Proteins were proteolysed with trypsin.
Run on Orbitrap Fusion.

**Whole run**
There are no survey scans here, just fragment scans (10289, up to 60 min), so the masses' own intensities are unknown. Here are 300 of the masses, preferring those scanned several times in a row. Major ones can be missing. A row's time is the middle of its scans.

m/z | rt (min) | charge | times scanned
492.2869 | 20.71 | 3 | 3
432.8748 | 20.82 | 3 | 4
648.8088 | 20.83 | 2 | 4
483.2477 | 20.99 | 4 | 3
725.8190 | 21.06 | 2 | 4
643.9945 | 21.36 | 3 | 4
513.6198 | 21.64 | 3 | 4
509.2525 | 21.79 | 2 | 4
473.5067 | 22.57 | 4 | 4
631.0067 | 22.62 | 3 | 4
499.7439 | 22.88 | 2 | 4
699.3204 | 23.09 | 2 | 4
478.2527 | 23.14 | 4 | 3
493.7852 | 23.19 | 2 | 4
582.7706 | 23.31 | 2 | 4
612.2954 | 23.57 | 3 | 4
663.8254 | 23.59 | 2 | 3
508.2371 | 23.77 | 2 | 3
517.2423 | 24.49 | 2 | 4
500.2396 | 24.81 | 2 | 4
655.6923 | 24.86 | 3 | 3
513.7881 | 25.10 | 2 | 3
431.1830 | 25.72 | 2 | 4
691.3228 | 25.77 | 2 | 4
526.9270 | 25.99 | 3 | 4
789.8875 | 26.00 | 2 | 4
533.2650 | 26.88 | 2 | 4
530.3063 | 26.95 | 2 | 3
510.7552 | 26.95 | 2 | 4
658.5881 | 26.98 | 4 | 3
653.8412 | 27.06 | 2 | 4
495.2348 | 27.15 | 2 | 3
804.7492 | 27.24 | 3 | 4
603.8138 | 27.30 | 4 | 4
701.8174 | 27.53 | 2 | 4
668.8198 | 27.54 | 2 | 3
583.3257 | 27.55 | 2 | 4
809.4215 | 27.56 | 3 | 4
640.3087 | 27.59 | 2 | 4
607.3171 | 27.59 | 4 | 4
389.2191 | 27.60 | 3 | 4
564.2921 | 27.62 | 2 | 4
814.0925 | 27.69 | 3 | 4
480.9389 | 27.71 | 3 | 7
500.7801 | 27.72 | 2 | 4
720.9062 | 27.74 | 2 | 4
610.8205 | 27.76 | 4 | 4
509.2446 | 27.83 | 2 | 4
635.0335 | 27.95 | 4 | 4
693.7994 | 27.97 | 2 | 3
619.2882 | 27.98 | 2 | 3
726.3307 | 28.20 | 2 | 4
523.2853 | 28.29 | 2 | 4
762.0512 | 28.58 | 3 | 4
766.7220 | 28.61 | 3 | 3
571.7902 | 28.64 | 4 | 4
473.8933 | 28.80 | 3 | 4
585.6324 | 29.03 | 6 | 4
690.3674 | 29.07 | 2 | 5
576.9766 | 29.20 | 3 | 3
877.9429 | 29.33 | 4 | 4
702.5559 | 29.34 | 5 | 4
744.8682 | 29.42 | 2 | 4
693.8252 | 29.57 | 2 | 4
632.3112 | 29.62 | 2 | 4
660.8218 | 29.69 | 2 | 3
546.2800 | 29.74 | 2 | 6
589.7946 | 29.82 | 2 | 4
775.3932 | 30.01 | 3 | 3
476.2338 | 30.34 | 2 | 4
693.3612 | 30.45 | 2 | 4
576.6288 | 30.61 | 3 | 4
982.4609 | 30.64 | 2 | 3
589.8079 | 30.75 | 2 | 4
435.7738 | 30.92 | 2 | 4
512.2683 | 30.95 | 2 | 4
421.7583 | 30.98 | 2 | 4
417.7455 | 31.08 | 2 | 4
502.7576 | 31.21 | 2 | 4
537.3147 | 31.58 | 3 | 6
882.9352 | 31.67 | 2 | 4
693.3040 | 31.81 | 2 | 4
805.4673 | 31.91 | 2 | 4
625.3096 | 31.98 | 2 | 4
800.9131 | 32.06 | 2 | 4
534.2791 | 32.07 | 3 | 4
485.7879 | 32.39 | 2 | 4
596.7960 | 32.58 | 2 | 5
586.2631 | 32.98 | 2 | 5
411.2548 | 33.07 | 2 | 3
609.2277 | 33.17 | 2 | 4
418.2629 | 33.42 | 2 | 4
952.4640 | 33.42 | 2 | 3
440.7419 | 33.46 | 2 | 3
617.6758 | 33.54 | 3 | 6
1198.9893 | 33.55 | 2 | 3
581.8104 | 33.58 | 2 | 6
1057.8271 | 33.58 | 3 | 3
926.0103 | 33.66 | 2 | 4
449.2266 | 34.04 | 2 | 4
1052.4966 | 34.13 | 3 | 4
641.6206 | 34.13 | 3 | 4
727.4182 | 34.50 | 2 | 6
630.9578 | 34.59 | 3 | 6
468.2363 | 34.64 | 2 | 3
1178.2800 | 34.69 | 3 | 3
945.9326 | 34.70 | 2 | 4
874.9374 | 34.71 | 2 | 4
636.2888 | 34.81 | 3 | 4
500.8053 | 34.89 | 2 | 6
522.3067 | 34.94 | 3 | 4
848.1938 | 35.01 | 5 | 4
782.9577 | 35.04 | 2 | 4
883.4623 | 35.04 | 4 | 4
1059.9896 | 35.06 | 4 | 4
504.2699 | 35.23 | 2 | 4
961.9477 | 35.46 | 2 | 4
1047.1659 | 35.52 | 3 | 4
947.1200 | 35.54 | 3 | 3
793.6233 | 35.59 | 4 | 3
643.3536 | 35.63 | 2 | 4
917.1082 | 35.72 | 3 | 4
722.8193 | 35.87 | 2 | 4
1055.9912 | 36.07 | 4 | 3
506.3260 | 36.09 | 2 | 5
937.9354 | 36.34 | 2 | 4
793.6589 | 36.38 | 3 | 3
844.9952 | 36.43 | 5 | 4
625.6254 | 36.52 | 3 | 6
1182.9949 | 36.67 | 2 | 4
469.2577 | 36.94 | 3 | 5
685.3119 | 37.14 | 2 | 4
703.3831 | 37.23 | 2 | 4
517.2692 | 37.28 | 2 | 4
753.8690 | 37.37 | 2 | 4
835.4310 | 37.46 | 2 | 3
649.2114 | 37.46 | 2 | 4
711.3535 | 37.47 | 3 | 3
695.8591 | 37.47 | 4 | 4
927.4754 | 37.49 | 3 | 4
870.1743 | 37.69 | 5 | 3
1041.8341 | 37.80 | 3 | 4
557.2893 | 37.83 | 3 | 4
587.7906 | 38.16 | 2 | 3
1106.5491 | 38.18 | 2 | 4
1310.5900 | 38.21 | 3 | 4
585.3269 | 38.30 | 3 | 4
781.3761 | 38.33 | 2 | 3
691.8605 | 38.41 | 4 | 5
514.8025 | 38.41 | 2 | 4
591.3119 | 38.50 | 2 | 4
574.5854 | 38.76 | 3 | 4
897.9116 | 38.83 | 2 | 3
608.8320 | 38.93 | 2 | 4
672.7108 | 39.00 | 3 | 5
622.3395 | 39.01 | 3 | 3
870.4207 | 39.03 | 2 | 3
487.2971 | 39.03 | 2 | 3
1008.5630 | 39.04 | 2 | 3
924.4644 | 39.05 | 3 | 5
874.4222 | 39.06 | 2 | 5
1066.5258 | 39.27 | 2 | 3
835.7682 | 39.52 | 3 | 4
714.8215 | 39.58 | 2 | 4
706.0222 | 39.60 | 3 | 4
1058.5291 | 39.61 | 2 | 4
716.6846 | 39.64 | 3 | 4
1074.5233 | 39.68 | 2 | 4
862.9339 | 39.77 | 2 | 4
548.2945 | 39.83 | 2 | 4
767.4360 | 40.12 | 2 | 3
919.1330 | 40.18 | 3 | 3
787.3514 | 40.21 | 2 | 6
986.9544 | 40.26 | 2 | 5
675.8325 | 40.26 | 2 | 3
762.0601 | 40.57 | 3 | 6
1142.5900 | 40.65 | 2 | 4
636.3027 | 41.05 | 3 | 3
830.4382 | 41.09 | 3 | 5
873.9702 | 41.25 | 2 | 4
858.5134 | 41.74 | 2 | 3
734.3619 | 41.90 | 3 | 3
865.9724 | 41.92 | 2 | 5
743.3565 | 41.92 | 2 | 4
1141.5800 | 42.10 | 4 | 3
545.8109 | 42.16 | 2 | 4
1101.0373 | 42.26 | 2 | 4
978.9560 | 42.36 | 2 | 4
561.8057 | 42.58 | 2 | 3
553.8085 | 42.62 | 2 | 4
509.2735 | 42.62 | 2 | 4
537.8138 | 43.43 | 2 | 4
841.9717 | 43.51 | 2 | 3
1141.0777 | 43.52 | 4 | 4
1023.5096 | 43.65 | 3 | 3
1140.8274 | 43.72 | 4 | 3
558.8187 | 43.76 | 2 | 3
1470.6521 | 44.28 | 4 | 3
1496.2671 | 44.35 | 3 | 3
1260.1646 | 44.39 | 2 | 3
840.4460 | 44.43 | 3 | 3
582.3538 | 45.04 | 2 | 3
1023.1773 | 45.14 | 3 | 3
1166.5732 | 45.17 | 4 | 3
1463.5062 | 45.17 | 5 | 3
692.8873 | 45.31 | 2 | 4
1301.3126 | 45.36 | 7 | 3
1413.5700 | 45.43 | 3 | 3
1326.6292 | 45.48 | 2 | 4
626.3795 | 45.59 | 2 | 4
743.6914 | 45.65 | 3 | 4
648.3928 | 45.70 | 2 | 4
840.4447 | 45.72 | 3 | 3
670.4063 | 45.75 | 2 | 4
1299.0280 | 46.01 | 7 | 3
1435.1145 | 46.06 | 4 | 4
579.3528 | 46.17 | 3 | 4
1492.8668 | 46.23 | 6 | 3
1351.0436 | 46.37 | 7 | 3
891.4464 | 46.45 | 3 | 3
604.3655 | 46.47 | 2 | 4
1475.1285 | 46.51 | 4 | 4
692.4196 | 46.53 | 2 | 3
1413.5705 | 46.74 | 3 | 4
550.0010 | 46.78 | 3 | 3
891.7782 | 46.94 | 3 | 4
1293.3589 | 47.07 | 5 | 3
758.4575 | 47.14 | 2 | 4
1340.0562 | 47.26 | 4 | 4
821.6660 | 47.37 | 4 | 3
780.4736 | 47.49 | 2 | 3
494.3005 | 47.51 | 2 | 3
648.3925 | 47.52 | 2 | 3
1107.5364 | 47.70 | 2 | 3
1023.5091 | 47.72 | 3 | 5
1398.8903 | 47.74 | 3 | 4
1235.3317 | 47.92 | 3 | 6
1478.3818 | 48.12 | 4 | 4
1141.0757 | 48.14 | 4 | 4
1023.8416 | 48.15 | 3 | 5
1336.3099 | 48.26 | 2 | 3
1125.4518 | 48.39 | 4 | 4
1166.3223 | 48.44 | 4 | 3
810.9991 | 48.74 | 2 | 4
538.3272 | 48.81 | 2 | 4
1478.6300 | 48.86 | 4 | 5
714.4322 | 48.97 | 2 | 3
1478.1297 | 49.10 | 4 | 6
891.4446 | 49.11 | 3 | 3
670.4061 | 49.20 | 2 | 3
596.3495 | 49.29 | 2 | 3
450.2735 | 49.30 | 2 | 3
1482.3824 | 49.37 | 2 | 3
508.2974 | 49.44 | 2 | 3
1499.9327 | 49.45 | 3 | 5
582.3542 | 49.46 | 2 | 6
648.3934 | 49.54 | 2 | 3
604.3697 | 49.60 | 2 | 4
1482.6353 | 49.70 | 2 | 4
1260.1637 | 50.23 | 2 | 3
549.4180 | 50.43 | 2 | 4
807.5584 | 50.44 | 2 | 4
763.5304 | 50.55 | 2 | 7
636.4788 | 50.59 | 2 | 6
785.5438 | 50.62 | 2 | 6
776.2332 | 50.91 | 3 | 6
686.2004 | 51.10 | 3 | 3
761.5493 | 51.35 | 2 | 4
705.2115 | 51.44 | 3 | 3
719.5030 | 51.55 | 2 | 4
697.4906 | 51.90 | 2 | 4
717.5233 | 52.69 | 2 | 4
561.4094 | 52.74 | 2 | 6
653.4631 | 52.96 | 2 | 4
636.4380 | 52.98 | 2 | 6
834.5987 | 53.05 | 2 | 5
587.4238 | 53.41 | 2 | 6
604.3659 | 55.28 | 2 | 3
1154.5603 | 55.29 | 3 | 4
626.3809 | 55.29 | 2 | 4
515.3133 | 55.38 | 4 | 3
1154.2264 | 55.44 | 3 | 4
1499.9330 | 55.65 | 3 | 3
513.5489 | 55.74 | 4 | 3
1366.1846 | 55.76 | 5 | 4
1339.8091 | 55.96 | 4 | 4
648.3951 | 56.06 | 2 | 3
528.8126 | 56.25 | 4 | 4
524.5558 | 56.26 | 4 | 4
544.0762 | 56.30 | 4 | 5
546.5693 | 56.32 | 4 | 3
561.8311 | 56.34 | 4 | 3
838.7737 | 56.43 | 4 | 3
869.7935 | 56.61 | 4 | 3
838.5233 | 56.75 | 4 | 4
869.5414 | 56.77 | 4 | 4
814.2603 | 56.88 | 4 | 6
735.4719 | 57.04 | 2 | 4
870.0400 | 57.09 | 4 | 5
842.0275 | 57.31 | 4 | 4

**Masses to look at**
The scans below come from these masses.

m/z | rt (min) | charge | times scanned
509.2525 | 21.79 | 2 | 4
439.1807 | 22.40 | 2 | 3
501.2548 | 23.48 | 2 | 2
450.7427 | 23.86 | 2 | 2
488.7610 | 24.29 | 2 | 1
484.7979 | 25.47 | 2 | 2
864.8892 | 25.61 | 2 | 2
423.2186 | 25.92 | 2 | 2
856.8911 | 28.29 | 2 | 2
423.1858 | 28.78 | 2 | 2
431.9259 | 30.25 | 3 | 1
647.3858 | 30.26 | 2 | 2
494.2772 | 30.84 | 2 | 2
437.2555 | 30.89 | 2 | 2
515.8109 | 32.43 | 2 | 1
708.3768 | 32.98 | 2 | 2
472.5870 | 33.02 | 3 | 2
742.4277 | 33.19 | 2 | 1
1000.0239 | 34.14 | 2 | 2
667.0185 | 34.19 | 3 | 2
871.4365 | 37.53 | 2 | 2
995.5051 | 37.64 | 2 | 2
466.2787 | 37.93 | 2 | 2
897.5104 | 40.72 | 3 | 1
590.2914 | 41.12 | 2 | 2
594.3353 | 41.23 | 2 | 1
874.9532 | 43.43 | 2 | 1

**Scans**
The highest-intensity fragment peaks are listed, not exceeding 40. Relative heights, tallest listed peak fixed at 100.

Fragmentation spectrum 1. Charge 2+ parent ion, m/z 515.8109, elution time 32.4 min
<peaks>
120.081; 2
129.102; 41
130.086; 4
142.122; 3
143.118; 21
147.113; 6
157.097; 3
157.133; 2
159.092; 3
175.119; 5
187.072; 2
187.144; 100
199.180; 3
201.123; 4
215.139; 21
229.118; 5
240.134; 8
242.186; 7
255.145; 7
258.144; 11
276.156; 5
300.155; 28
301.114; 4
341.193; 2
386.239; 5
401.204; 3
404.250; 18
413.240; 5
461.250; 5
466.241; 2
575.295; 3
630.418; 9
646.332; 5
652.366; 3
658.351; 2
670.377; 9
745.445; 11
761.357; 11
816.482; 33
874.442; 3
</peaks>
Matched peaks:
- y1, 147.113
- y2, 276.156
- y3, 404.250
- y5, 630.418
- y6, 745.445
- y7, 816.482
- b2, 215.139
- b4, 401.204
- y1-H2O, 129.102
- y1-NH3, 130.086
- y2-H2O, 258.144
- y3-H2O, 386.239
- a2, 187.144
- internal AD, 187.072
- internal DI-CO, 201.123
- internal DI, 229.118
- internal IK, 242.186
- internal LAD, 300.155
- internal LADI, 413.240
Sequence: TLADIIKEK
Probability: 0.99

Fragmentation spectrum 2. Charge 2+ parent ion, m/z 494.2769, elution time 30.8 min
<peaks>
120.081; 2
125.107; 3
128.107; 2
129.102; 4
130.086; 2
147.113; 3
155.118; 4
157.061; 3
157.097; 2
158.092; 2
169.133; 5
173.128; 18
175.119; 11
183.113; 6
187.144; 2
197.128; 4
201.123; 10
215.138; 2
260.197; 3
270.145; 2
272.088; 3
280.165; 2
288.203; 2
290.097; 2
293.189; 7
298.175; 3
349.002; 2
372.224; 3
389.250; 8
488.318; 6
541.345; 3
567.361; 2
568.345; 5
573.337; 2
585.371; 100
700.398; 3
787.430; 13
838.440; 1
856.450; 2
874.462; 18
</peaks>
Matched peaks:
- y1, 175.119
- y2, 288.203
- y3, 389.250
- y4, 488.318
- y5, 585.371
- y5²⁺, 293.189
- y6, 700.398
- y7, 787.430
- y8, 874.462
- b2, 201.123
- y1-NH3, 158.092
- y3-NH3, 372.224
- y5-H2O, 567.361
- y5-NH3, 568.345
- y8-H2O, 856.450
- b2-H2O, 183.113
- b3-H2O, 270.145
- a2, 173.128
- internal PV-CO, 169.133
- internal TL-CO, 187.144
- internal PV, 197.128
- internal TL, 215.138
- internal SSD-H2O, 272.088
- internal PVT-H2O, 280.165
- internal SSD, 290.097
- internal PVT, 298.175
Sequence: LSSDPVTLR
Probability: 0.99

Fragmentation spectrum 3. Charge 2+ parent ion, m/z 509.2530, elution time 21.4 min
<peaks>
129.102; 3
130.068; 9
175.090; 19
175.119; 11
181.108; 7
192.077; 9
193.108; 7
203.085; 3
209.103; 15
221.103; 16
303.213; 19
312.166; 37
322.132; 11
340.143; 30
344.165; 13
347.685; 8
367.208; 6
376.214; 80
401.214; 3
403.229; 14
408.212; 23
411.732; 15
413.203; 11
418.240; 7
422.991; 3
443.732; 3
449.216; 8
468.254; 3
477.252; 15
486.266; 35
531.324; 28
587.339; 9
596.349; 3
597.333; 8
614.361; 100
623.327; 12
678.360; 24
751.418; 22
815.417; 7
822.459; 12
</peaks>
Matched peaks:
- y2, 303.213
- y3, 418.240
- y4, 531.324
- y5, 678.360
- y6, 815.417
- y6²⁺, 408.212
- y7²⁺, 443.732
- b2, 203.085
- b3, 340.143
- y1-H2O, 129.102
- y3-NH3, 401.214
- y5-CH4SO, 614.361
- y6-CH4SO, 751.418
- y6-CH4SO²⁺, 376.214
- y7-CH4SO, 822.459
- y7-CH4SO²⁺, 411.732
- b3-H2O, 322.132
- a2, 175.090
- parent-CH4SO²⁺, 477.252
Sequence: MAHM[Oxidation]IDRK
Probability: 0.99

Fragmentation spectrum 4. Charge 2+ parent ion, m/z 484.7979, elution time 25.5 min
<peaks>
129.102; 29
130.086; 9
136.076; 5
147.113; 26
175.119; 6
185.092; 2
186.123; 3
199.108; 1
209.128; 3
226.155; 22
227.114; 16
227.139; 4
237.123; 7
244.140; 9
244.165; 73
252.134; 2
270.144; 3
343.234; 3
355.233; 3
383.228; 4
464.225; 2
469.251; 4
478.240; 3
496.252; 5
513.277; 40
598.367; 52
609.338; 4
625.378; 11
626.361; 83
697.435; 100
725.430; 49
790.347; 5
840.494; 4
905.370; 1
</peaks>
Matched peaks:
- y1, 147.113
- y2, 244.165
- y3, 343.234
- b2, 244.140
- b5, 513.277
- b6, 626.361
- b7, 725.430
- y1-H2O, 129.102
- y1-NH3, 130.086
- y2-H2O, 226.155
- y2-NH3, 227.139
- b2-NH3, 227.114
- b5-NH3, 496.252
- b6-NH3, 609.338
- a6, 598.367
- a7, 697.435
- internal PT, 199.108
- internal PTA-H2O, 252.134
- internal PTA, 270.144
- internal PTAI, 383.228
Sequence: SRPTAIVPK
Probability: 0.99

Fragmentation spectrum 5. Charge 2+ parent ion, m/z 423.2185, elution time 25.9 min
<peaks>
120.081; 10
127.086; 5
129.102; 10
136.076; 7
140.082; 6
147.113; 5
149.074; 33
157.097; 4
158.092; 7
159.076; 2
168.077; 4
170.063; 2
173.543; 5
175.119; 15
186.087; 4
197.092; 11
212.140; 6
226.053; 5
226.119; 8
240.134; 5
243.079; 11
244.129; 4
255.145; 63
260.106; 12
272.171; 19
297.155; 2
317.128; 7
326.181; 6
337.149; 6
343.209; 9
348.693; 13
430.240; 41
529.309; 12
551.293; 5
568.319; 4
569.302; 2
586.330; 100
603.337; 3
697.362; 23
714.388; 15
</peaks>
Matched peaks:
- y1, 175.119
- y2, 272.171
- y3, 343.209
- y4, 430.240
- y5, 529.309
- y6, 586.330
- y7, 714.388
- b2, 260.106
- b3, 317.128
- y1-NH3, 158.092
- y2-NH3, 255.145
- y3-NH3, 326.181
- y6-H2O, 568.319
- y6-NH3, 569.302
- y7-NH3, 697.362
- y7-H2O²⁺, 348.693
- b2-NH3, 243.079
- internal GV-CO, 129.102
- internal GV, 157.097
- internal SA, 159.076
- internal QG, 186.087
- internal GVS-H2O, 226.119
- internal GVS, 244.129
Sequence: MQGVSAPR
Probability: 0.99

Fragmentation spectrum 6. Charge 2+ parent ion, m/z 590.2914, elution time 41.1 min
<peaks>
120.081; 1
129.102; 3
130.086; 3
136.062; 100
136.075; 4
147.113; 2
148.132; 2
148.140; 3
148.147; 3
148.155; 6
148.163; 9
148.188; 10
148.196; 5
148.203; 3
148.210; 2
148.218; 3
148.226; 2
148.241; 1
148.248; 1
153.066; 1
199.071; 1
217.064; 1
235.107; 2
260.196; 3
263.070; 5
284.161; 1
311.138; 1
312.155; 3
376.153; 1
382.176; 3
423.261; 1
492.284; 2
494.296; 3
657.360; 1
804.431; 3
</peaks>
Matched peaks:
- y1, 147.113
- y2, 260.196
- y3, 423.261
- y4, 494.296
- y5, 657.360
- y6, 804.431
- b2, 263.070
- b3, 376.153
- y1-H2O, 129.102
- y1-NH3, 130.086
- b2-CH4SO, 199.071
- b3-CH4SO, 312.155
- imm. F, 120.081
- imm. Y, 136.075
Sequence: M[Oxidation]DLFYAYLK
Probability: 0.90

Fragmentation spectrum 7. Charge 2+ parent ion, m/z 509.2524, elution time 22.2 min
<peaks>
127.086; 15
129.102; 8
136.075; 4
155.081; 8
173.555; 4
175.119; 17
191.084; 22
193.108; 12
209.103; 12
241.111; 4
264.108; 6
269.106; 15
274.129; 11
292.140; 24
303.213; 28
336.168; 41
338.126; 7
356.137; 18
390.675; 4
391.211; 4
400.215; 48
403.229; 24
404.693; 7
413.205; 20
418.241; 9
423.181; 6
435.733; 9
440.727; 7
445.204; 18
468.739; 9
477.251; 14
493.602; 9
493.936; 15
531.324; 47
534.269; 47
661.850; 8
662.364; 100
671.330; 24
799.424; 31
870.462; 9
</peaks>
The same precursor as scan 3. A modification may sit on another residue here, which would move the fragments between the two sites. Shared peaks include scan 3's y2, y3 and y4.
Matched peaks:
- y2, 303.213
- y3, 418.241
- y4, 531.324
- y5, 662.364
- y6, 799.424
- y6²⁺, 400.215
- y7, 870.462
- y7²⁺, 435.733
- b3, 356.137
- y1-H2O, 129.102
- y6-H2O²⁺, 391.211
- b2-CH4SO, 155.081
- b3-CH4SO, 292.140
- b3-H2O, 338.126
- b4-CH4SO, 423.181
- a2, 191.084
- parent-CH4SO²⁺, 477.251
- internal AH, 209.103
- internal HM-CO, 241.111
- internal HM, 269.106
Sequence: M[Oxidation]AHMIDRK
Probability: 0.99

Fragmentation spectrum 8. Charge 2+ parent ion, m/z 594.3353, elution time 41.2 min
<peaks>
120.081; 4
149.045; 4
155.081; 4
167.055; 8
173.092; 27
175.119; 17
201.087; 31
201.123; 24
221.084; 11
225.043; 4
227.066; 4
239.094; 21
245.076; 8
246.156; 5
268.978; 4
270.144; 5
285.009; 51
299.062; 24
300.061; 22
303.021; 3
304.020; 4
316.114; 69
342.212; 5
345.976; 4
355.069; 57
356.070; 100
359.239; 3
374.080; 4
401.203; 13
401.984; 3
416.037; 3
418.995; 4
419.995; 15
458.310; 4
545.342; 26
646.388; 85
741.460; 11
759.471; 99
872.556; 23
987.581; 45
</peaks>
Matched peaks:
- y1, 175.119
- y2, 246.156
- y3, 359.239
- y4, 458.310
- y5, 545.342
- y6, 646.388
- y7, 759.471
- y8, 872.556
- y9, 987.581
- b2, 201.087
- b3, 316.114
- y3-NH3, 342.212
- y7-H2O, 741.460
- a2, 173.092
- internal ED-H2O, 227.066
- internal ED, 245.076
Sequence: AEDILTSVLAR
Probability: 0.99

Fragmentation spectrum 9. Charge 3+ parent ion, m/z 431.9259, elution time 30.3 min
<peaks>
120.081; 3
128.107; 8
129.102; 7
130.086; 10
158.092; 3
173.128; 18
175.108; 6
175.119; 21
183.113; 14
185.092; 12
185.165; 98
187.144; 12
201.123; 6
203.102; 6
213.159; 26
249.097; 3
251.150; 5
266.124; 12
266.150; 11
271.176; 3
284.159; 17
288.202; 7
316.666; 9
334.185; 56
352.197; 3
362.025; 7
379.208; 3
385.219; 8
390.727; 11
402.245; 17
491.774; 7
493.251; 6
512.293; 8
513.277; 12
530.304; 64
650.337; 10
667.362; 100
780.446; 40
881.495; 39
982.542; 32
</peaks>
Matched peaks:
- y1, 175.119
- y2, 288.202
- y3, 402.245
- y4, 530.304
- y5, 667.362
- y5²⁺, 334.185
- y6, 780.446
- y6²⁺, 390.727
- y7, 881.495
- y8, 982.542
- y8²⁺, 491.774
- b2, 213.159
- y1-NH3, 158.092
- y2-NH3, 271.176
- y3-NH3, 385.219
- y4-H2O, 512.293
- y4-NH3, 513.277
- y5-NH3, 650.337
- a2, 185.165
- internal VT-CO, 173.128
- internal TT-CO, 175.108
- internal VT-H2O, 183.113
- internal TT-H2O, 185.092
- internal VT, 201.123
- internal TT, 203.102
- internal LH, 251.150
- internal HQ, 266.124
- internal TLH, 352.197
- internal LHQ, 379.208
- internal LHQN, 493.251
Sequence: VLVTTLHQNLR
Probability: 0.99

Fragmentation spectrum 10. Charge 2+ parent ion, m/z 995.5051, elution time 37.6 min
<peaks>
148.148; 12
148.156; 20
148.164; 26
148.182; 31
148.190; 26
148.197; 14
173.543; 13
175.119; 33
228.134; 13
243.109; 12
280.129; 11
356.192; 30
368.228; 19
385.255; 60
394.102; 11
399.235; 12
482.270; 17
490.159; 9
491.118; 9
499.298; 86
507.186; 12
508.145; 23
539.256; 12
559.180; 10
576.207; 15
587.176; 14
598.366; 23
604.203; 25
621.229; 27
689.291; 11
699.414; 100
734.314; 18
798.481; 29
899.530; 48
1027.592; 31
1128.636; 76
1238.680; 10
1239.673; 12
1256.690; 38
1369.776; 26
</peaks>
Matched peaks:
- y1, 175.119
- y3, 385.255
- y4, 499.298
- y5, 598.366
- y6, 699.414
- y7, 798.481
- y8, 899.530
- y9, 1027.592
- y10, 1128.636
- y11, 1256.690
- y12, 1369.776
- b2, 228.134
- b3, 356.192
- b4, 507.186
- b5, 621.229
- b6, 734.314
- y3-NH3, 368.228
- y4-NH3, 482.270
- y11-H2O, 1238.680
- y11-NH3, 1239.673
- b4-NH3, 490.159
- b5-NH3, 604.203
- internal NQ, 243.109
- internal NQC[Trioxidation], 394.102
- internal NQC[Trioxidation]N, 508.145
Sequence: LNQC[Trioxidation]NLQTQTVTVNPIR
Probability: 0.90

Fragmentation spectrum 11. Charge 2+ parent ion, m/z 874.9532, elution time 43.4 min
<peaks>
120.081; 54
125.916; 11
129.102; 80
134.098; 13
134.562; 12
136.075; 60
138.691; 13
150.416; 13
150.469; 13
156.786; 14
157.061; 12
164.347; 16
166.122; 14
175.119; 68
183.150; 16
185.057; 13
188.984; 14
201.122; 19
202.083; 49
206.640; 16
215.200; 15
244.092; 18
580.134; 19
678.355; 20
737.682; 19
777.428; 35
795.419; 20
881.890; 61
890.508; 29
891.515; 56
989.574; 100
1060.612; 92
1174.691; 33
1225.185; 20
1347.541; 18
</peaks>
Matched peaks:
- y1, 175.119
- y5, 678.355
- y6, 777.428
- y7, 890.508
- y8, 989.574
- y9, 1060.612
- b2, 202.083
- b2-NH3, 185.057
- internal DQ, 244.092
- imm. F, 120.081
Sequence: SNMDQLAVIVNFLER
Probability: 0.99

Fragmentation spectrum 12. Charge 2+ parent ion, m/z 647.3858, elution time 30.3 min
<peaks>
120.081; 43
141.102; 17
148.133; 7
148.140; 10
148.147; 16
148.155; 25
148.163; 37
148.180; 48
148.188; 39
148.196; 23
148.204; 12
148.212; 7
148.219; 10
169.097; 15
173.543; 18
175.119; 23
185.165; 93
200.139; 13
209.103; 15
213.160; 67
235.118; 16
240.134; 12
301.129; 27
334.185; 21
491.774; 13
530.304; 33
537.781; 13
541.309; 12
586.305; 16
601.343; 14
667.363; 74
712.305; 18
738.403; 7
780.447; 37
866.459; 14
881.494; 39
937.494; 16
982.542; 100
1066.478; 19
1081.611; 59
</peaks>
The same neutral mass as scan 9, at another charge and at about the same time. Shared peaks include scan 9's y1, y4, y5, y5²⁺, y6, y7, y8 and y8²⁺.
Matched peaks:
- y1, 175.119
- y4, 530.304
- y5, 667.363
- y5²⁺, 334.185
- y6, 780.447
- y7, 881.494
- y8, 982.542
- y8²⁺, 491.774
- y9, 1081.611
- y9²⁺, 541.309
- b2, 213.160
- a2, 185.165
Sequence: VLVTTLHQNLR
Probability: 0.99

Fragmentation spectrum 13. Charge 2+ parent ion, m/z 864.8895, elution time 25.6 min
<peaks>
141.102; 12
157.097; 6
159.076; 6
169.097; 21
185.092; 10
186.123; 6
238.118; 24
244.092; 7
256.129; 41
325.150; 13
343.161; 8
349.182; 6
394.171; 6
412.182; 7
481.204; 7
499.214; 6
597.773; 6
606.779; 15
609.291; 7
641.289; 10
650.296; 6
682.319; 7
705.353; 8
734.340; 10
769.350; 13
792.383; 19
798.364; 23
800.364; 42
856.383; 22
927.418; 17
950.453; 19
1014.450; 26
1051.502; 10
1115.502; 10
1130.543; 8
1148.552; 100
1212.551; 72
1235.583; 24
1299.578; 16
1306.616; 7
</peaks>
Matched peaks:
- y3, 349.182
- y6, 682.319
- y7, 769.350
- y8, 856.383
- y9, 927.418
- y10, 1014.450
- y11, 1115.502
- y12, 1212.551
- y12²⁺, 606.779
- y13, 1299.578
- y13²⁺, 650.296
- y15²⁺, 734.340
- y7-CH4SO, 705.353
- y8-CH4SO, 792.383
- y10-CH4SO, 950.453
- y11-CH4SO, 1051.502
- y12-CH4SO, 1148.552
- y12-H2O²⁺, 597.773
- y13-CH4SO, 1235.583
- y13-H2O²⁺, 641.289
- y14-CH4SO, 1306.616
- b3-H2O, 244.092
- b5-H2O, 412.182
- b6-H2O, 499.214
- internal SPA-H2O, 238.118
- internal SPA, 256.129
- internal SSPA, 343.161
Sequence: SSSPASPTSASSSVM[Oxidation]SSR
Probability: 0.99

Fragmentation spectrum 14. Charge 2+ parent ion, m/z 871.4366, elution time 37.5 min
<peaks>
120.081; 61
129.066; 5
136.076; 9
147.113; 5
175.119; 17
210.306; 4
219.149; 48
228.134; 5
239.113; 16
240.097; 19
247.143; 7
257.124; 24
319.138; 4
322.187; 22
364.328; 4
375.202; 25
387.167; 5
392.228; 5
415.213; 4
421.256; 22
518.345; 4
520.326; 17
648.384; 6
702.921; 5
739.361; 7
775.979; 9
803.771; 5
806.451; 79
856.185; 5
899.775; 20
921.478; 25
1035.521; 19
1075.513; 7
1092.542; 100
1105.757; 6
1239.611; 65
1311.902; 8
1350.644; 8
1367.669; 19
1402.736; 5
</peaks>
Matched peaks:
- y1, 175.119
- y2, 322.187
- y3, 421.256
- y4, 520.326
- y5, 648.384
- y7, 806.451
- y8, 921.478
- y9, 1035.521
- y10, 1092.542
- y11, 1239.611
- y12, 1367.669
- b2, 247.143
- b3, 375.202
- y10-NH3, 1075.513
- y12-NH3, 1350.644
- y13-H2O²⁺, 739.361
- a2, 219.149
- internal VQ, 228.134
- internal QQ, 257.124
- internal FGN, 319.138
- imm. F, 120.081
Sequence: FVQQFGNDGTQVVFR
Probability: 0.99

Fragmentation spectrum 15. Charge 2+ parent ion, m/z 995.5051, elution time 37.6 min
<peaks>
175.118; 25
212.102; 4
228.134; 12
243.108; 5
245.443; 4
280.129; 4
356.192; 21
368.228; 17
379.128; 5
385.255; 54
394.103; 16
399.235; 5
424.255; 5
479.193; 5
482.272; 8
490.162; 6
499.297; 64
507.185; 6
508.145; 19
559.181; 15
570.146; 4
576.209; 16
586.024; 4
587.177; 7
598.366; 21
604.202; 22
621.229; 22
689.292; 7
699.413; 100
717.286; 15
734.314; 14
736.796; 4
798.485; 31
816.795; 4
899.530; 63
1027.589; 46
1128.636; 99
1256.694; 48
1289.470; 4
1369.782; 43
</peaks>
Same precursor as scan 10 and at about the same time. The peaks in common include that scan's y5, y6, y7, y8, y9, y10, y11 and y12.
Matched peaks:
- y1, 175.118
- y3, 385.255
- y4, 499.297
- y5, 598.366
- y6, 699.413
- y7, 798.485
- y8, 899.530
- y9, 1027.589
- y10, 1128.636
- y11, 1256.694
- y12, 1369.782
- b2, 228.134
- b3, 356.192
- b4, 507.185
- b5, 621.229
- b6, 734.314
- y3-NH3, 368.228
- y4-NH3, 482.272
- b4-NH3, 490.162
- b5-NH3, 604.202
- b6-NH3, 717.286
- a4, 479.193
- internal NP, 212.102
- internal NQ, 243.108
- internal C[Trioxidation]NL, 379.128
- internal NQC[Trioxidation], 394.103
- internal VNPI, 424.255
- internal NQC[Trioxidation]N, 508.145
Sequence: LNQC[Trioxidation]NLQTQTVTVNPIR
Probability: 0.90

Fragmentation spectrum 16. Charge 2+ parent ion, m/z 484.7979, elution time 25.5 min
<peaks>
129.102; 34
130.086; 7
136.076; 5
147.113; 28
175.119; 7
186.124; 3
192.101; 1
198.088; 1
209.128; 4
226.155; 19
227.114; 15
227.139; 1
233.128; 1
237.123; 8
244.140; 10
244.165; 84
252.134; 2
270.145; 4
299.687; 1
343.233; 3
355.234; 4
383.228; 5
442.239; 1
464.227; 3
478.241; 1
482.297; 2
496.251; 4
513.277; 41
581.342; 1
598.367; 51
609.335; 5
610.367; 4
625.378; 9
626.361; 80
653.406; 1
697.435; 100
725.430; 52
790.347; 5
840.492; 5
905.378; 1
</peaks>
The same precursor as scan 4 and at about the same time. Recurring here: that scan's b2, b5, b6, b7, y1, y2 and y3.
Matched peaks:
- y1, 147.113
- y2, 244.165
- y3, 343.233
- b2, 244.140
- b4, 442.239
- b5, 513.277
- b6, 626.361
- b7, 725.430
- y1-H2O, 129.102
- y1-NH3, 130.086
- y2-H2O, 226.155
- y2-NH3, 227.139
- b2-NH3, 227.114
- b5-NH3, 496.251
- b6-NH3, 609.335
- a6, 598.367
- a7, 697.435
- internal PTA-H2O, 252.134
- internal PTA, 270.145
- internal PTAI, 383.228
- internal PTAIV, 482.297
Sequence: SRPTAIVPK
Probability: 0.99

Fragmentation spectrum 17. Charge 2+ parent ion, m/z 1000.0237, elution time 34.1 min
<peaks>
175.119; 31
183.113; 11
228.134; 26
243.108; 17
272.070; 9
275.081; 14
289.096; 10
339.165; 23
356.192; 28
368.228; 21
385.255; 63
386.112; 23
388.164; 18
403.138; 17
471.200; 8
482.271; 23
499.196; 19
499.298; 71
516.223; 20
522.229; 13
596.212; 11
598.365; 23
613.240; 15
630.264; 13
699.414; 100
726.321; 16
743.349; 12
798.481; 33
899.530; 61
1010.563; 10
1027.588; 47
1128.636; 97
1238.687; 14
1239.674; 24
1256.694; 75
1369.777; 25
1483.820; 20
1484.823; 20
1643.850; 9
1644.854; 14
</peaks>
Against scan 10, the neutral mass is about 9.04 Da heavier. The peaks in common include that scan's y5, y6, y7, y8, y9, y10, y11 and y12. Moved by the same mass: that scan's b4 to 516.223, b5 to 630.264, b6 to 743.349.
Matched peaks:
- y1, 175.119
- y3, 385.255
- y4, 499.298
- y5, 598.365
- y6, 699.414
- y7, 798.481
- y8, 899.530
- y9, 1027.588
- y10, 1128.636
- y11, 1256.694
- y12, 1369.777
- y13, 1483.820
- y14, 1643.850
- b2, 228.134
- b3, 356.192
- b4, 516.223
- b5, 630.264
- b6, 743.349
- y3-NH3, 368.228
- y4-NH3, 482.271
- y9-NH3, 1010.563
- y11-H2O, 1238.687
- y11-NH3, 1239.674
- b3-NH3, 339.165
- b4-NH3, 499.196
- b5-NH3, 613.240
- b6-NH3, 726.321
- internal NQ, 243.108
- internal C[Carbamidomethyl]N, 275.081
- internal QC[Carbamidomethyl], 289.096
- internal C[Carbamidomethyl]NL, 388.164
- internal NQC[Carbamidomethyl], 403.138
- y13 M+1, 1484.823
- y14 M+1, 1644.854
Sequence: LNQC[Carbamidomethyl]NLQTQTVTVNPIR
Probability: 0.99

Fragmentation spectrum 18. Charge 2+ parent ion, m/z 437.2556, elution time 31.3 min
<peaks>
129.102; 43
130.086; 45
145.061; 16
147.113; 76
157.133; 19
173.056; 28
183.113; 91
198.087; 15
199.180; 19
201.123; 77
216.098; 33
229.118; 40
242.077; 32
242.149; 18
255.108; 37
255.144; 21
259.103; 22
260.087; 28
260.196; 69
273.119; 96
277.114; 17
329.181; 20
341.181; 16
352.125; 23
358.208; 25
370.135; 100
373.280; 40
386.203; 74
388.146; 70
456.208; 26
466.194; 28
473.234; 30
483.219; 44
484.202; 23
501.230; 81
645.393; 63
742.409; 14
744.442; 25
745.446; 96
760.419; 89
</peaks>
Matched peaks:
- y1, 147.113
- y2, 260.196
- y3, 373.280
- y6, 645.393
- y7, 760.419
- b2, 229.118
- b5, 501.230
- y1-H2O, 129.102
- y1-NH3, 130.086
- y7-H2O, 742.409
- b5-H2O, 483.219
- b5-NH3, 484.202
- a2, 201.123
- a5, 473.234
- internal DGS-H2O, 242.077
- internal GSQ-H2O, 255.108
- internal DGS, 260.087
- internal GSQ, 273.119
- internal SQL, 329.181
- internal GSQL, 386.203
- internal DGSQ, 388.146
Sequence: LDGSQLIK
Probability: 0.99

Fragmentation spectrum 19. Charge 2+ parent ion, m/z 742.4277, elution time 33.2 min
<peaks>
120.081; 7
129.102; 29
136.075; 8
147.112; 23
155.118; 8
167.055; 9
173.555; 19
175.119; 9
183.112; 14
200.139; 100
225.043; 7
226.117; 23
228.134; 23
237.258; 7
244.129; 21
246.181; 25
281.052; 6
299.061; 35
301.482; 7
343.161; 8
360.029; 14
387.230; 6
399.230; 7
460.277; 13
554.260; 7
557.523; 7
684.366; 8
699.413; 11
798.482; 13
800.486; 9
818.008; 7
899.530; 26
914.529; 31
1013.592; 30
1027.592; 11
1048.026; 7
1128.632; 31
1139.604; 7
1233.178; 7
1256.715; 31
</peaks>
Matched peaks:
- y1, 147.112
- y2, 246.181
- y4, 460.277
- y7, 800.486
- y8, 914.529
- y9, 1013.592
- y11, 1256.715
- b2, 228.134
- b3, 343.161
- b6, 684.366
- b10, 1139.604
- y1-H2O, 129.102
- a2, 200.139
- internal DK, 244.129
Sequence: NIDKVNVQLDVVK
Probability: 0.99

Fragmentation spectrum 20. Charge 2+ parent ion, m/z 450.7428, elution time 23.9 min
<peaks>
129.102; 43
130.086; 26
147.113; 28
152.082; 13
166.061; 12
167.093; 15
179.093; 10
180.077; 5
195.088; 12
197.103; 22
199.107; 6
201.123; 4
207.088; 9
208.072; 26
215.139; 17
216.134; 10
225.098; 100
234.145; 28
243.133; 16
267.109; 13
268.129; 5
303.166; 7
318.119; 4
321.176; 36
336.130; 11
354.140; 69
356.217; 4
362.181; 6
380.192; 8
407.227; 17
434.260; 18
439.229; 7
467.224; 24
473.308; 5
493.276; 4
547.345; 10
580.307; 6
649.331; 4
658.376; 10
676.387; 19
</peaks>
Matched peaks:
- y1, 147.113
- y2, 234.145
- y3, 321.176
- y4, 434.260
- y5, 547.345
- y6, 676.387
- y7²⁺, 407.227
- b2, 225.098
- b3, 354.140
- b4, 467.224
- b5, 580.307
- y1-H2O, 129.102
- y1-NH3, 130.086
- y2-H2O, 216.134
- y3-H2O, 303.166
- y6-H2O, 658.376
- b2-H2O, 207.088
- b3-H2O, 336.130
- b6-H2O, 649.331
- a2, 197.103
- a4, 439.229
- internal LS, 201.123
- internal EI-CO, 215.139
- internal EI, 243.133
- internal HE, 267.109
- internal EIL, 356.217
- internal HEI-H2O, 362.181
- internal HEI, 380.192
- internal HEIL, 493.276
Sequence: SHEILSSK
Probability: 0.99

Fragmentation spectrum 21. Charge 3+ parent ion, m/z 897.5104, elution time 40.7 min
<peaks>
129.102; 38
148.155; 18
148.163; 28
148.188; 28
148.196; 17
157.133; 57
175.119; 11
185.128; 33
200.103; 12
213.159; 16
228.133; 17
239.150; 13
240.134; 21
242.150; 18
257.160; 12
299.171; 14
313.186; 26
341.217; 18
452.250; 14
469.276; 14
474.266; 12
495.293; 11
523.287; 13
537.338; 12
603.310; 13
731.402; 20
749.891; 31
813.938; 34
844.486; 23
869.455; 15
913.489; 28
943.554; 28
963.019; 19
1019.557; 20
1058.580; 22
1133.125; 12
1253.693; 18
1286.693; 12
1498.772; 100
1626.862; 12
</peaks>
Matched peaks:
- y1, 175.119
- y4, 474.266
- y5, 603.310
- y6, 731.402
- y7, 844.486
- y8, 943.554
- y9, 1058.580
- y11, 1286.693
- y13, 1498.772
- y13²⁺, 749.891
- y14, 1626.862
- y14²⁺, 813.938
- y16²⁺, 913.489
- y17²⁺, 963.019
- y18²⁺, 1019.557
- y20²⁺, 1133.125
- y23²⁺, 1253.693
- b2, 185.128
- b4, 313.186
- y15-NH3²⁺, 869.455
- b6-NH3, 523.287
- a2, 157.133
- internal AQ, 200.103
- internal LV, 213.159
- internal LN, 228.133
- internal IAG, 242.150
- internal QK, 257.160
- internal VAQ, 299.171
- internal LNL, 341.217
Sequence: AIAGLNLLVAQKPDEVDVLKEEVAR
Probability: 0.99

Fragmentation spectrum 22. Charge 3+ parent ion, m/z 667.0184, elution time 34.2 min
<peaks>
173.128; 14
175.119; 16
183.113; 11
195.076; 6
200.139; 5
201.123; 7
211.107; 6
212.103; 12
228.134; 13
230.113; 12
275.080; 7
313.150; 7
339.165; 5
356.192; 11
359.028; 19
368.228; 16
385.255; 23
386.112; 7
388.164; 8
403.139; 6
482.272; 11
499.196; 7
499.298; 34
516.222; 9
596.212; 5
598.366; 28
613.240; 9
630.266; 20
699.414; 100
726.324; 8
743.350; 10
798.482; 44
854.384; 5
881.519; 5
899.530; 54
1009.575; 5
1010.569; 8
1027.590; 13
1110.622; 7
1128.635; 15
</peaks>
The same neutral mass as scan 17, in a different charge state and at about the same time. Recurring here: that scan's y3, y4, y5, y6, y7, y8, y9 and y10.
Matched peaks:
- y1, 175.119
- y3, 385.255
- y4, 499.298
- y5, 598.366
- y6, 699.414
- y7, 798.482
- y8, 899.530
- y9, 1027.590
- y10, 1128.635
- b2, 228.134
- b3, 356.192
- b4, 516.222
- b5, 630.266
- b6, 743.350
- y3-NH3, 368.228
- y4-NH3, 482.272
- y8-H2O, 881.519
- y9-H2O, 1009.575
- y9-NH3, 1010.569
- y10-H2O, 1110.622
- b2-NH3, 211.107
- b3-NH3, 339.165
- b4-NH3, 499.196
- b5-NH3, 613.240
- b6-NH3, 726.324
- b7-NH3, 854.384
- a2, 200.139
- internal TV-CO, 173.128
- internal TV-H2O, 183.113
- internal TV, 201.123
- internal NP, 212.103
- internal QT, 230.113
- internal C[Carbamidomethyl]N, 275.080
- internal C[Carbamidomethyl]NL, 388.164
- internal NQC[Carbamidomethyl], 403.139
Sequence: LNQC[Carbamidomethyl]NLQTQTVTVNPIR
Probability: 0.99

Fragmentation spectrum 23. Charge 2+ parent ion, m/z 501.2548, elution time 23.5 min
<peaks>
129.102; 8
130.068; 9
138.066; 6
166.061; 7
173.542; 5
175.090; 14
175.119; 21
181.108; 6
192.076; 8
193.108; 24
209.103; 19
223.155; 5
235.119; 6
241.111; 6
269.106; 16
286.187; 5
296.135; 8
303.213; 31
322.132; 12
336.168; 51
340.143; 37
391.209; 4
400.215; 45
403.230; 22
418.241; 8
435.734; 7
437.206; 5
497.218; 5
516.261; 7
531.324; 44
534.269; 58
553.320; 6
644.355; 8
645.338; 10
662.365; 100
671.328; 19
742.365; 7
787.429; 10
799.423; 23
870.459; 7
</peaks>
Compared with scan 7, the neutral mass is about 16.00 Da lighter. The peaks in common include that scan's y2, y3, y4, y5, y6, y6²⁺, y7 and y7²⁺. Shifted by that mass: scan 7's b3 to 340.143.
Matched peaks:
- y2, 303.213
- y3, 418.241
- y4, 531.324
- y5, 662.365
- y6, 799.423
- y6²⁺, 400.215
- y7, 870.459
- y7²⁺, 435.734
- b3, 340.143
- y1-H2O, 129.102
- y2-NH3, 286.187
- y5-H2O, 644.355
- y5-NH3, 645.338
- y6-H2O²⁺, 391.209
- b3-H2O, 322.132
- a2, 175.090
- internal AH-CO, 181.108
- internal AH, 209.103
- internal HM-CO, 241.111
- internal HM, 269.106
- internal HMID, 497.218
- internal MIDR, 516.261
Sequence: MAHMIDRK
Probability: 0.99

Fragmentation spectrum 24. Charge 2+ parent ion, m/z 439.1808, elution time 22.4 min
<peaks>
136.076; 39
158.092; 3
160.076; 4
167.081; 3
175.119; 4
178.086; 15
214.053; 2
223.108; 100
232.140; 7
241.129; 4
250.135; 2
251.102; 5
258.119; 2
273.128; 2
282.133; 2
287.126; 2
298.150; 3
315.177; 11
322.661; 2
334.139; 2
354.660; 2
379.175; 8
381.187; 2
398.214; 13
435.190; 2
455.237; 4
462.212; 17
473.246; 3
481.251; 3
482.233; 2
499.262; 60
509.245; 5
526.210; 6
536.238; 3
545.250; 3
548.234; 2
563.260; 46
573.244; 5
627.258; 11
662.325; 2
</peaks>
Matched peaks:
- y1, 175.119
- y2, 232.140
- y3, 379.175
- y4, 526.210
- y5, 627.258
- b2, 251.102
- y1-NH3, 158.092
- y3-CH4SO, 315.177
- y4-CH4SO, 462.212
- y5-CH4SO, 563.260
- b3-H2O, 334.139
- b4-CH4SO, 435.190
- a2, 223.108
- imm. Y, 136.076
Sequence: SYTM[Oxidation]M[Oxidation]GR
Probability: 0.99

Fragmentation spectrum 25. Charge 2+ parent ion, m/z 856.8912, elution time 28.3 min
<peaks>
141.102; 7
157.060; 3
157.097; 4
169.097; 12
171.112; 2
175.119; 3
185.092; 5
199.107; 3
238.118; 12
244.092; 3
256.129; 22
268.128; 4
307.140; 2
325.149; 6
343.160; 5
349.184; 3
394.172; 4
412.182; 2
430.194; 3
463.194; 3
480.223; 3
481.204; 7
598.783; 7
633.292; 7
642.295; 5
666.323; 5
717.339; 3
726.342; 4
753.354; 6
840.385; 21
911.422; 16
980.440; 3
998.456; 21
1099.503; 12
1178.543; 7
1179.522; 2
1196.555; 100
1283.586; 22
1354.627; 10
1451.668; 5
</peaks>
Against scan 13, this peptide measures about 16.00 Da lighter. The peaks in common include that scan's y3. Shifted by that mass: scan 13's y6 to 666.323, y7 to 753.354, y8 to 840.385, y9 to 911.422, y10 to 998.456.
Matched peaks:
- y1, 175.119
- y3, 349.184
- y4, 480.223
- y6, 666.323
- y7, 753.354
- y8, 840.385
- y9, 911.422
- y10, 998.456
- y11, 1099.503
- y12, 1196.555
- y12²⁺, 598.783
- y13, 1283.586
- y13²⁺, 642.295
- y14, 1354.627
- y15, 1451.668
- y15²⁺, 726.342
- b5, 430.194
- y4-NH3, 463.194
- y10-H2O, 980.440
- y12-H2O, 1178.543
- y12-NH3, 1179.522
- y13-H2O²⁺, 633.292
- y15-H2O²⁺, 717.339
- b2-H2O, 157.060
- b3-H2O, 244.092
- b5-H2O, 412.182
- internal PA-CO, 141.102
- internal SP-CO, 157.097
- internal PA, 169.097
- internal PT-CO, 171.112
- internal SP, 185.092
- internal PT, 199.107
- internal SPA-H2O, 238.118
- internal SPA, 256.129
- internal SSPA, 343.160
Sequence: SSSPASPTSASSSVMSSR
Probability: 0.99

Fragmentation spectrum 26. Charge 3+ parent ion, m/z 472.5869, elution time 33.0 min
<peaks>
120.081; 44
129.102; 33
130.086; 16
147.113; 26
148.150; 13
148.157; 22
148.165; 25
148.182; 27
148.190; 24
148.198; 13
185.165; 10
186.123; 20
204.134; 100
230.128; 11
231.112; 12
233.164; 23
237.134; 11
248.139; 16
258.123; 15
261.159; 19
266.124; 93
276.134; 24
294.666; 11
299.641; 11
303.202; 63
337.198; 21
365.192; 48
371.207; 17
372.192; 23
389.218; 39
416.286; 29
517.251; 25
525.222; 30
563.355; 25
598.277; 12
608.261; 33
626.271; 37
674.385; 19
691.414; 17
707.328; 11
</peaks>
Matched peaks:
- y1, 147.113
- y2, 204.134
- y3, 303.202
- y4, 416.286
- y5, 563.355
- y6, 691.414
- b3, 266.124
- b4, 365.192
- b5, 525.222
- b6, 626.271
- y1-H2O, 129.102
- y1-NH3, 130.086
- y2-H2O, 186.123
- y6-NH3, 674.385
- b6-H2O, 608.261
- b7-H2O, 707.328
- a4, 337.198
- a6, 598.277
- internal FL-CO, 233.164
- internal HV, 237.134
- internal QF-CO, 248.139
- internal FL, 261.159
- internal QF, 276.134
- internal QFL, 389.218
- imm. F, 120.081
Sequence: AGHVC[Carbamidomethyl]TVQFLVGK
Probability: 0.99

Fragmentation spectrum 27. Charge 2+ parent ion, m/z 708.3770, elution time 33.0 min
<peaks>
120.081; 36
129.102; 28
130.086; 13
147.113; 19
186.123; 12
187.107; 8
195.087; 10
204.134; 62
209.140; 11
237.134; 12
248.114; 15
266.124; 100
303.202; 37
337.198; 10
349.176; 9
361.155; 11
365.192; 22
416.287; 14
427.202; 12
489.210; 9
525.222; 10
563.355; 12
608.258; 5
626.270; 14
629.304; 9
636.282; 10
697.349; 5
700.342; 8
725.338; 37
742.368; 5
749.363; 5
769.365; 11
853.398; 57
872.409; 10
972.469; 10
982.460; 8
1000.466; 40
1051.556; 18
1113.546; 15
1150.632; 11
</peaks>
Same neutral mass as scan 26, in a different charge state and at about the same time. Shared peaks include that scan's b4, b5, b6, y1, y2, y3, y4 and y5.
Matched peaks:
- y1, 147.113
- y2, 204.134
- y3, 303.202
- y4, 416.287
- y5, 563.355
- y9, 1051.556
- y10, 1150.632
- b3, 266.124
- b4, 365.192
- b5, 525.222
- b6, 626.270
- b7, 725.338
- b8, 853.398
- b8²⁺, 427.202
- b9, 1000.466
- b10, 1113.546
- y1-H2O, 129.102
- y1-NH3, 130.086
- y2-H2O, 186.123
- y2-NH3, 187.107
- b3-H2O, 248.114
- b6-H2O, 608.258
- b9-H2O, 982.460
- a4, 337.198
- a9, 972.469
- internal GH, 195.087
- internal HV-CO, 209.140
- internal HV, 237.134
- internal VC[Carbamidomethyl]T, 361.155
- internal C[Carbamidomethyl]TVQ, 489.210
- imm. F, 120.081
Sequence: AGHVC[Carbamidomethyl]TVQFLVGK
Probability: 0.99

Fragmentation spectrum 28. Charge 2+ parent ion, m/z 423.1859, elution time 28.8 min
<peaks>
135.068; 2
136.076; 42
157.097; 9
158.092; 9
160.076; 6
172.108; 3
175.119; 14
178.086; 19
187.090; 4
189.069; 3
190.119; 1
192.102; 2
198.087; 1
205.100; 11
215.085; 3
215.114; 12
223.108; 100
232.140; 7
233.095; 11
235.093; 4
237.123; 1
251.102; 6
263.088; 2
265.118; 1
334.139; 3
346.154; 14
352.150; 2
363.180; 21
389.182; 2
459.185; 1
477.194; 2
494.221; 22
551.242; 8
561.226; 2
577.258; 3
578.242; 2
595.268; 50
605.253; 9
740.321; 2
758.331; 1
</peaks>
Compared with scan 24, this peptide measures about 31.99 Da lighter. Recurring here: scan 24's b2, y1 and y2. Shifted by that mass: scan 24's y4 to 494.221, y5 to 595.268.
Matched peaks:
- y1, 175.119
- y2, 232.140
- y3, 363.180
- y4, 494.221
- y5, 595.268
- y6, 758.331
- b2, 251.102
- b3, 352.150
- y1-NH3, 158.092
- y2-NH3, 215.114
- y3-NH3, 346.154
- y4-NH3, 477.194
- y5-H2O, 577.258
- y5-NH3, 578.242
- y6-H2O, 740.321
- b3-H2O, 334.139
- a2, 223.108
- internal MG, 189.069
- internal TM-CO, 205.100
- internal TM-H2O, 215.085
- internal TM, 233.095
- internal MM-CO, 235.093
- internal YT-CO, 237.123
- internal MM, 263.088
- internal YT, 265.118
- imm. Y, 136.076
Sequence: SYTMMGR
Probability: 0.99

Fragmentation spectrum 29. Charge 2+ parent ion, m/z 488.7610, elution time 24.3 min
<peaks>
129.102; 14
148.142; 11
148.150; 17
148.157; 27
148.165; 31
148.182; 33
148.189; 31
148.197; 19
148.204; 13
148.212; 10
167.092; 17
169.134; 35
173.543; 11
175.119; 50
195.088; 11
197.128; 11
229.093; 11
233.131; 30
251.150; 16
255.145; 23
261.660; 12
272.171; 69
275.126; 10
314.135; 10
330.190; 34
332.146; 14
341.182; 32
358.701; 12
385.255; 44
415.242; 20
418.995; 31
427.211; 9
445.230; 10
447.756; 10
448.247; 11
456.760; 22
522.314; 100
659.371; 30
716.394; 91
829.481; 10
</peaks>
Matched peaks:
- y1, 175.119
- y2, 272.171
- y3, 385.255
- y4, 522.314
- y4²⁺, 261.660
- y5, 659.371
- y5²⁺, 330.190
- y6, 716.394
- y6²⁺, 358.701
- y7, 829.481
- y7²⁺, 415.242
- y2-NH3, 255.145
- b2-CH4SO, 197.128
- a2, 233.131
- parent-CH4SO²⁺, 456.760
- internal GH-CO, 167.092
- internal GH, 195.088
- internal HL, 251.150
- internal HH, 275.126
- internal GHH, 332.146
- internal LGHH, 445.230
Sequence: M[Oxidation]LGHHLPR
Probability: 0.99

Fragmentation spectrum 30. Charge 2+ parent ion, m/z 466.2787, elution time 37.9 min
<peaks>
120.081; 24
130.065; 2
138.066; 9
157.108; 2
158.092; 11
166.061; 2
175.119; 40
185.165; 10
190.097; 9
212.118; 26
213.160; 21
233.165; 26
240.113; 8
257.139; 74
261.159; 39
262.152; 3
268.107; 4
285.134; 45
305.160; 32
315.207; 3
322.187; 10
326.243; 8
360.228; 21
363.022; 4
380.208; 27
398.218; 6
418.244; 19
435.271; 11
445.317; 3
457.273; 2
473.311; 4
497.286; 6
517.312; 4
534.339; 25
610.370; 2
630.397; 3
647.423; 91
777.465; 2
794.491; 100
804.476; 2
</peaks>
Matched peaks:
- y1, 175.119
- y2, 322.187
- y3, 435.271
- y4, 534.339
- y5, 647.423
- y6, 794.491
- b2, 285.134
- b3, 398.218
- b4, 497.286
- b5, 610.370
- y1-H2O, 157.108
- y1-NH3, 158.092
- y2-NH3, 305.160
- y3-NH3, 418.244
- y4-NH3, 517.312
- y5-NH3, 630.397
- y6-NH3, 777.465
- b3-H2O, 380.208
- a2, 257.139
- parent-H2O²⁺, 457.273
- internal LV-CO, 185.165
- internal LV, 213.160
- internal FL-CO, 233.165
- internal FL, 261.159
- internal LVL, 326.243
- internal FLV, 360.228
- internal FLVL, 473.311
- imm. F, 120.081
Sequence: HFLVLFR
Probability: 0.99

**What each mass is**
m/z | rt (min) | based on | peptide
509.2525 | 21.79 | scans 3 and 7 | M[Oxidation]AHMIDRK
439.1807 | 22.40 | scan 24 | SYTM[Oxidation]M[Oxidation]GR
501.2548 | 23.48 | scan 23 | MAHMIDRK
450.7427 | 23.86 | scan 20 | SHEILSSK
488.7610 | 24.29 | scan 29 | M[Oxidation]LGHHLPR
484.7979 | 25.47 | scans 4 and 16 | SRPTAIVPK
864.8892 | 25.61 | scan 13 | SSSPASPTSASSSVM[Oxidation]SSR
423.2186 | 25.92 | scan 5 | MQGVSAPR
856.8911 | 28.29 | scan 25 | SSSPASPTSASSSVMSSR
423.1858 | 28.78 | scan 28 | SYTMMGR
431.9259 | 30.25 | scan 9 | VLVTTLHQNLR
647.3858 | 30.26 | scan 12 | VLVTTLHQNLR
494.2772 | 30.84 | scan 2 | LSSDPVTLR
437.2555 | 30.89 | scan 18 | LDGSQLIK
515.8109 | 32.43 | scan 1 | TLADIIKEK
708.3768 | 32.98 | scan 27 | AGHVC[Carbamidomethyl]TVQFLVGK
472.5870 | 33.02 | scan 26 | AGHVC[Carbamidomethyl]TVQFLVGK
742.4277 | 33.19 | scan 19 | NIDKVNVQLDVVK
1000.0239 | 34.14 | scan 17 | LNQC[Carbamidomethyl]NLQTQTVTVNPIR
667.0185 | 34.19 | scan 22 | LNQC[Carbamidomethyl]NLQTQTVTVNPIR
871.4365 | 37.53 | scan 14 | FVQQFGNDGTQVVFR
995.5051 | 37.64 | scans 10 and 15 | LNQC[Trioxidation]NLQTQTVTVNPIR
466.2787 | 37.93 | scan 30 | HFLVLFR
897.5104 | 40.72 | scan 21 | AIAGLNLLVAQKPDEVDVLKEEVAR
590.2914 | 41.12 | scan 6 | M[Oxidation]DLFYAYLK
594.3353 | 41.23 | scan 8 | AEDILTSVLAR
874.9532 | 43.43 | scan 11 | SNMDQLAVIVNFLER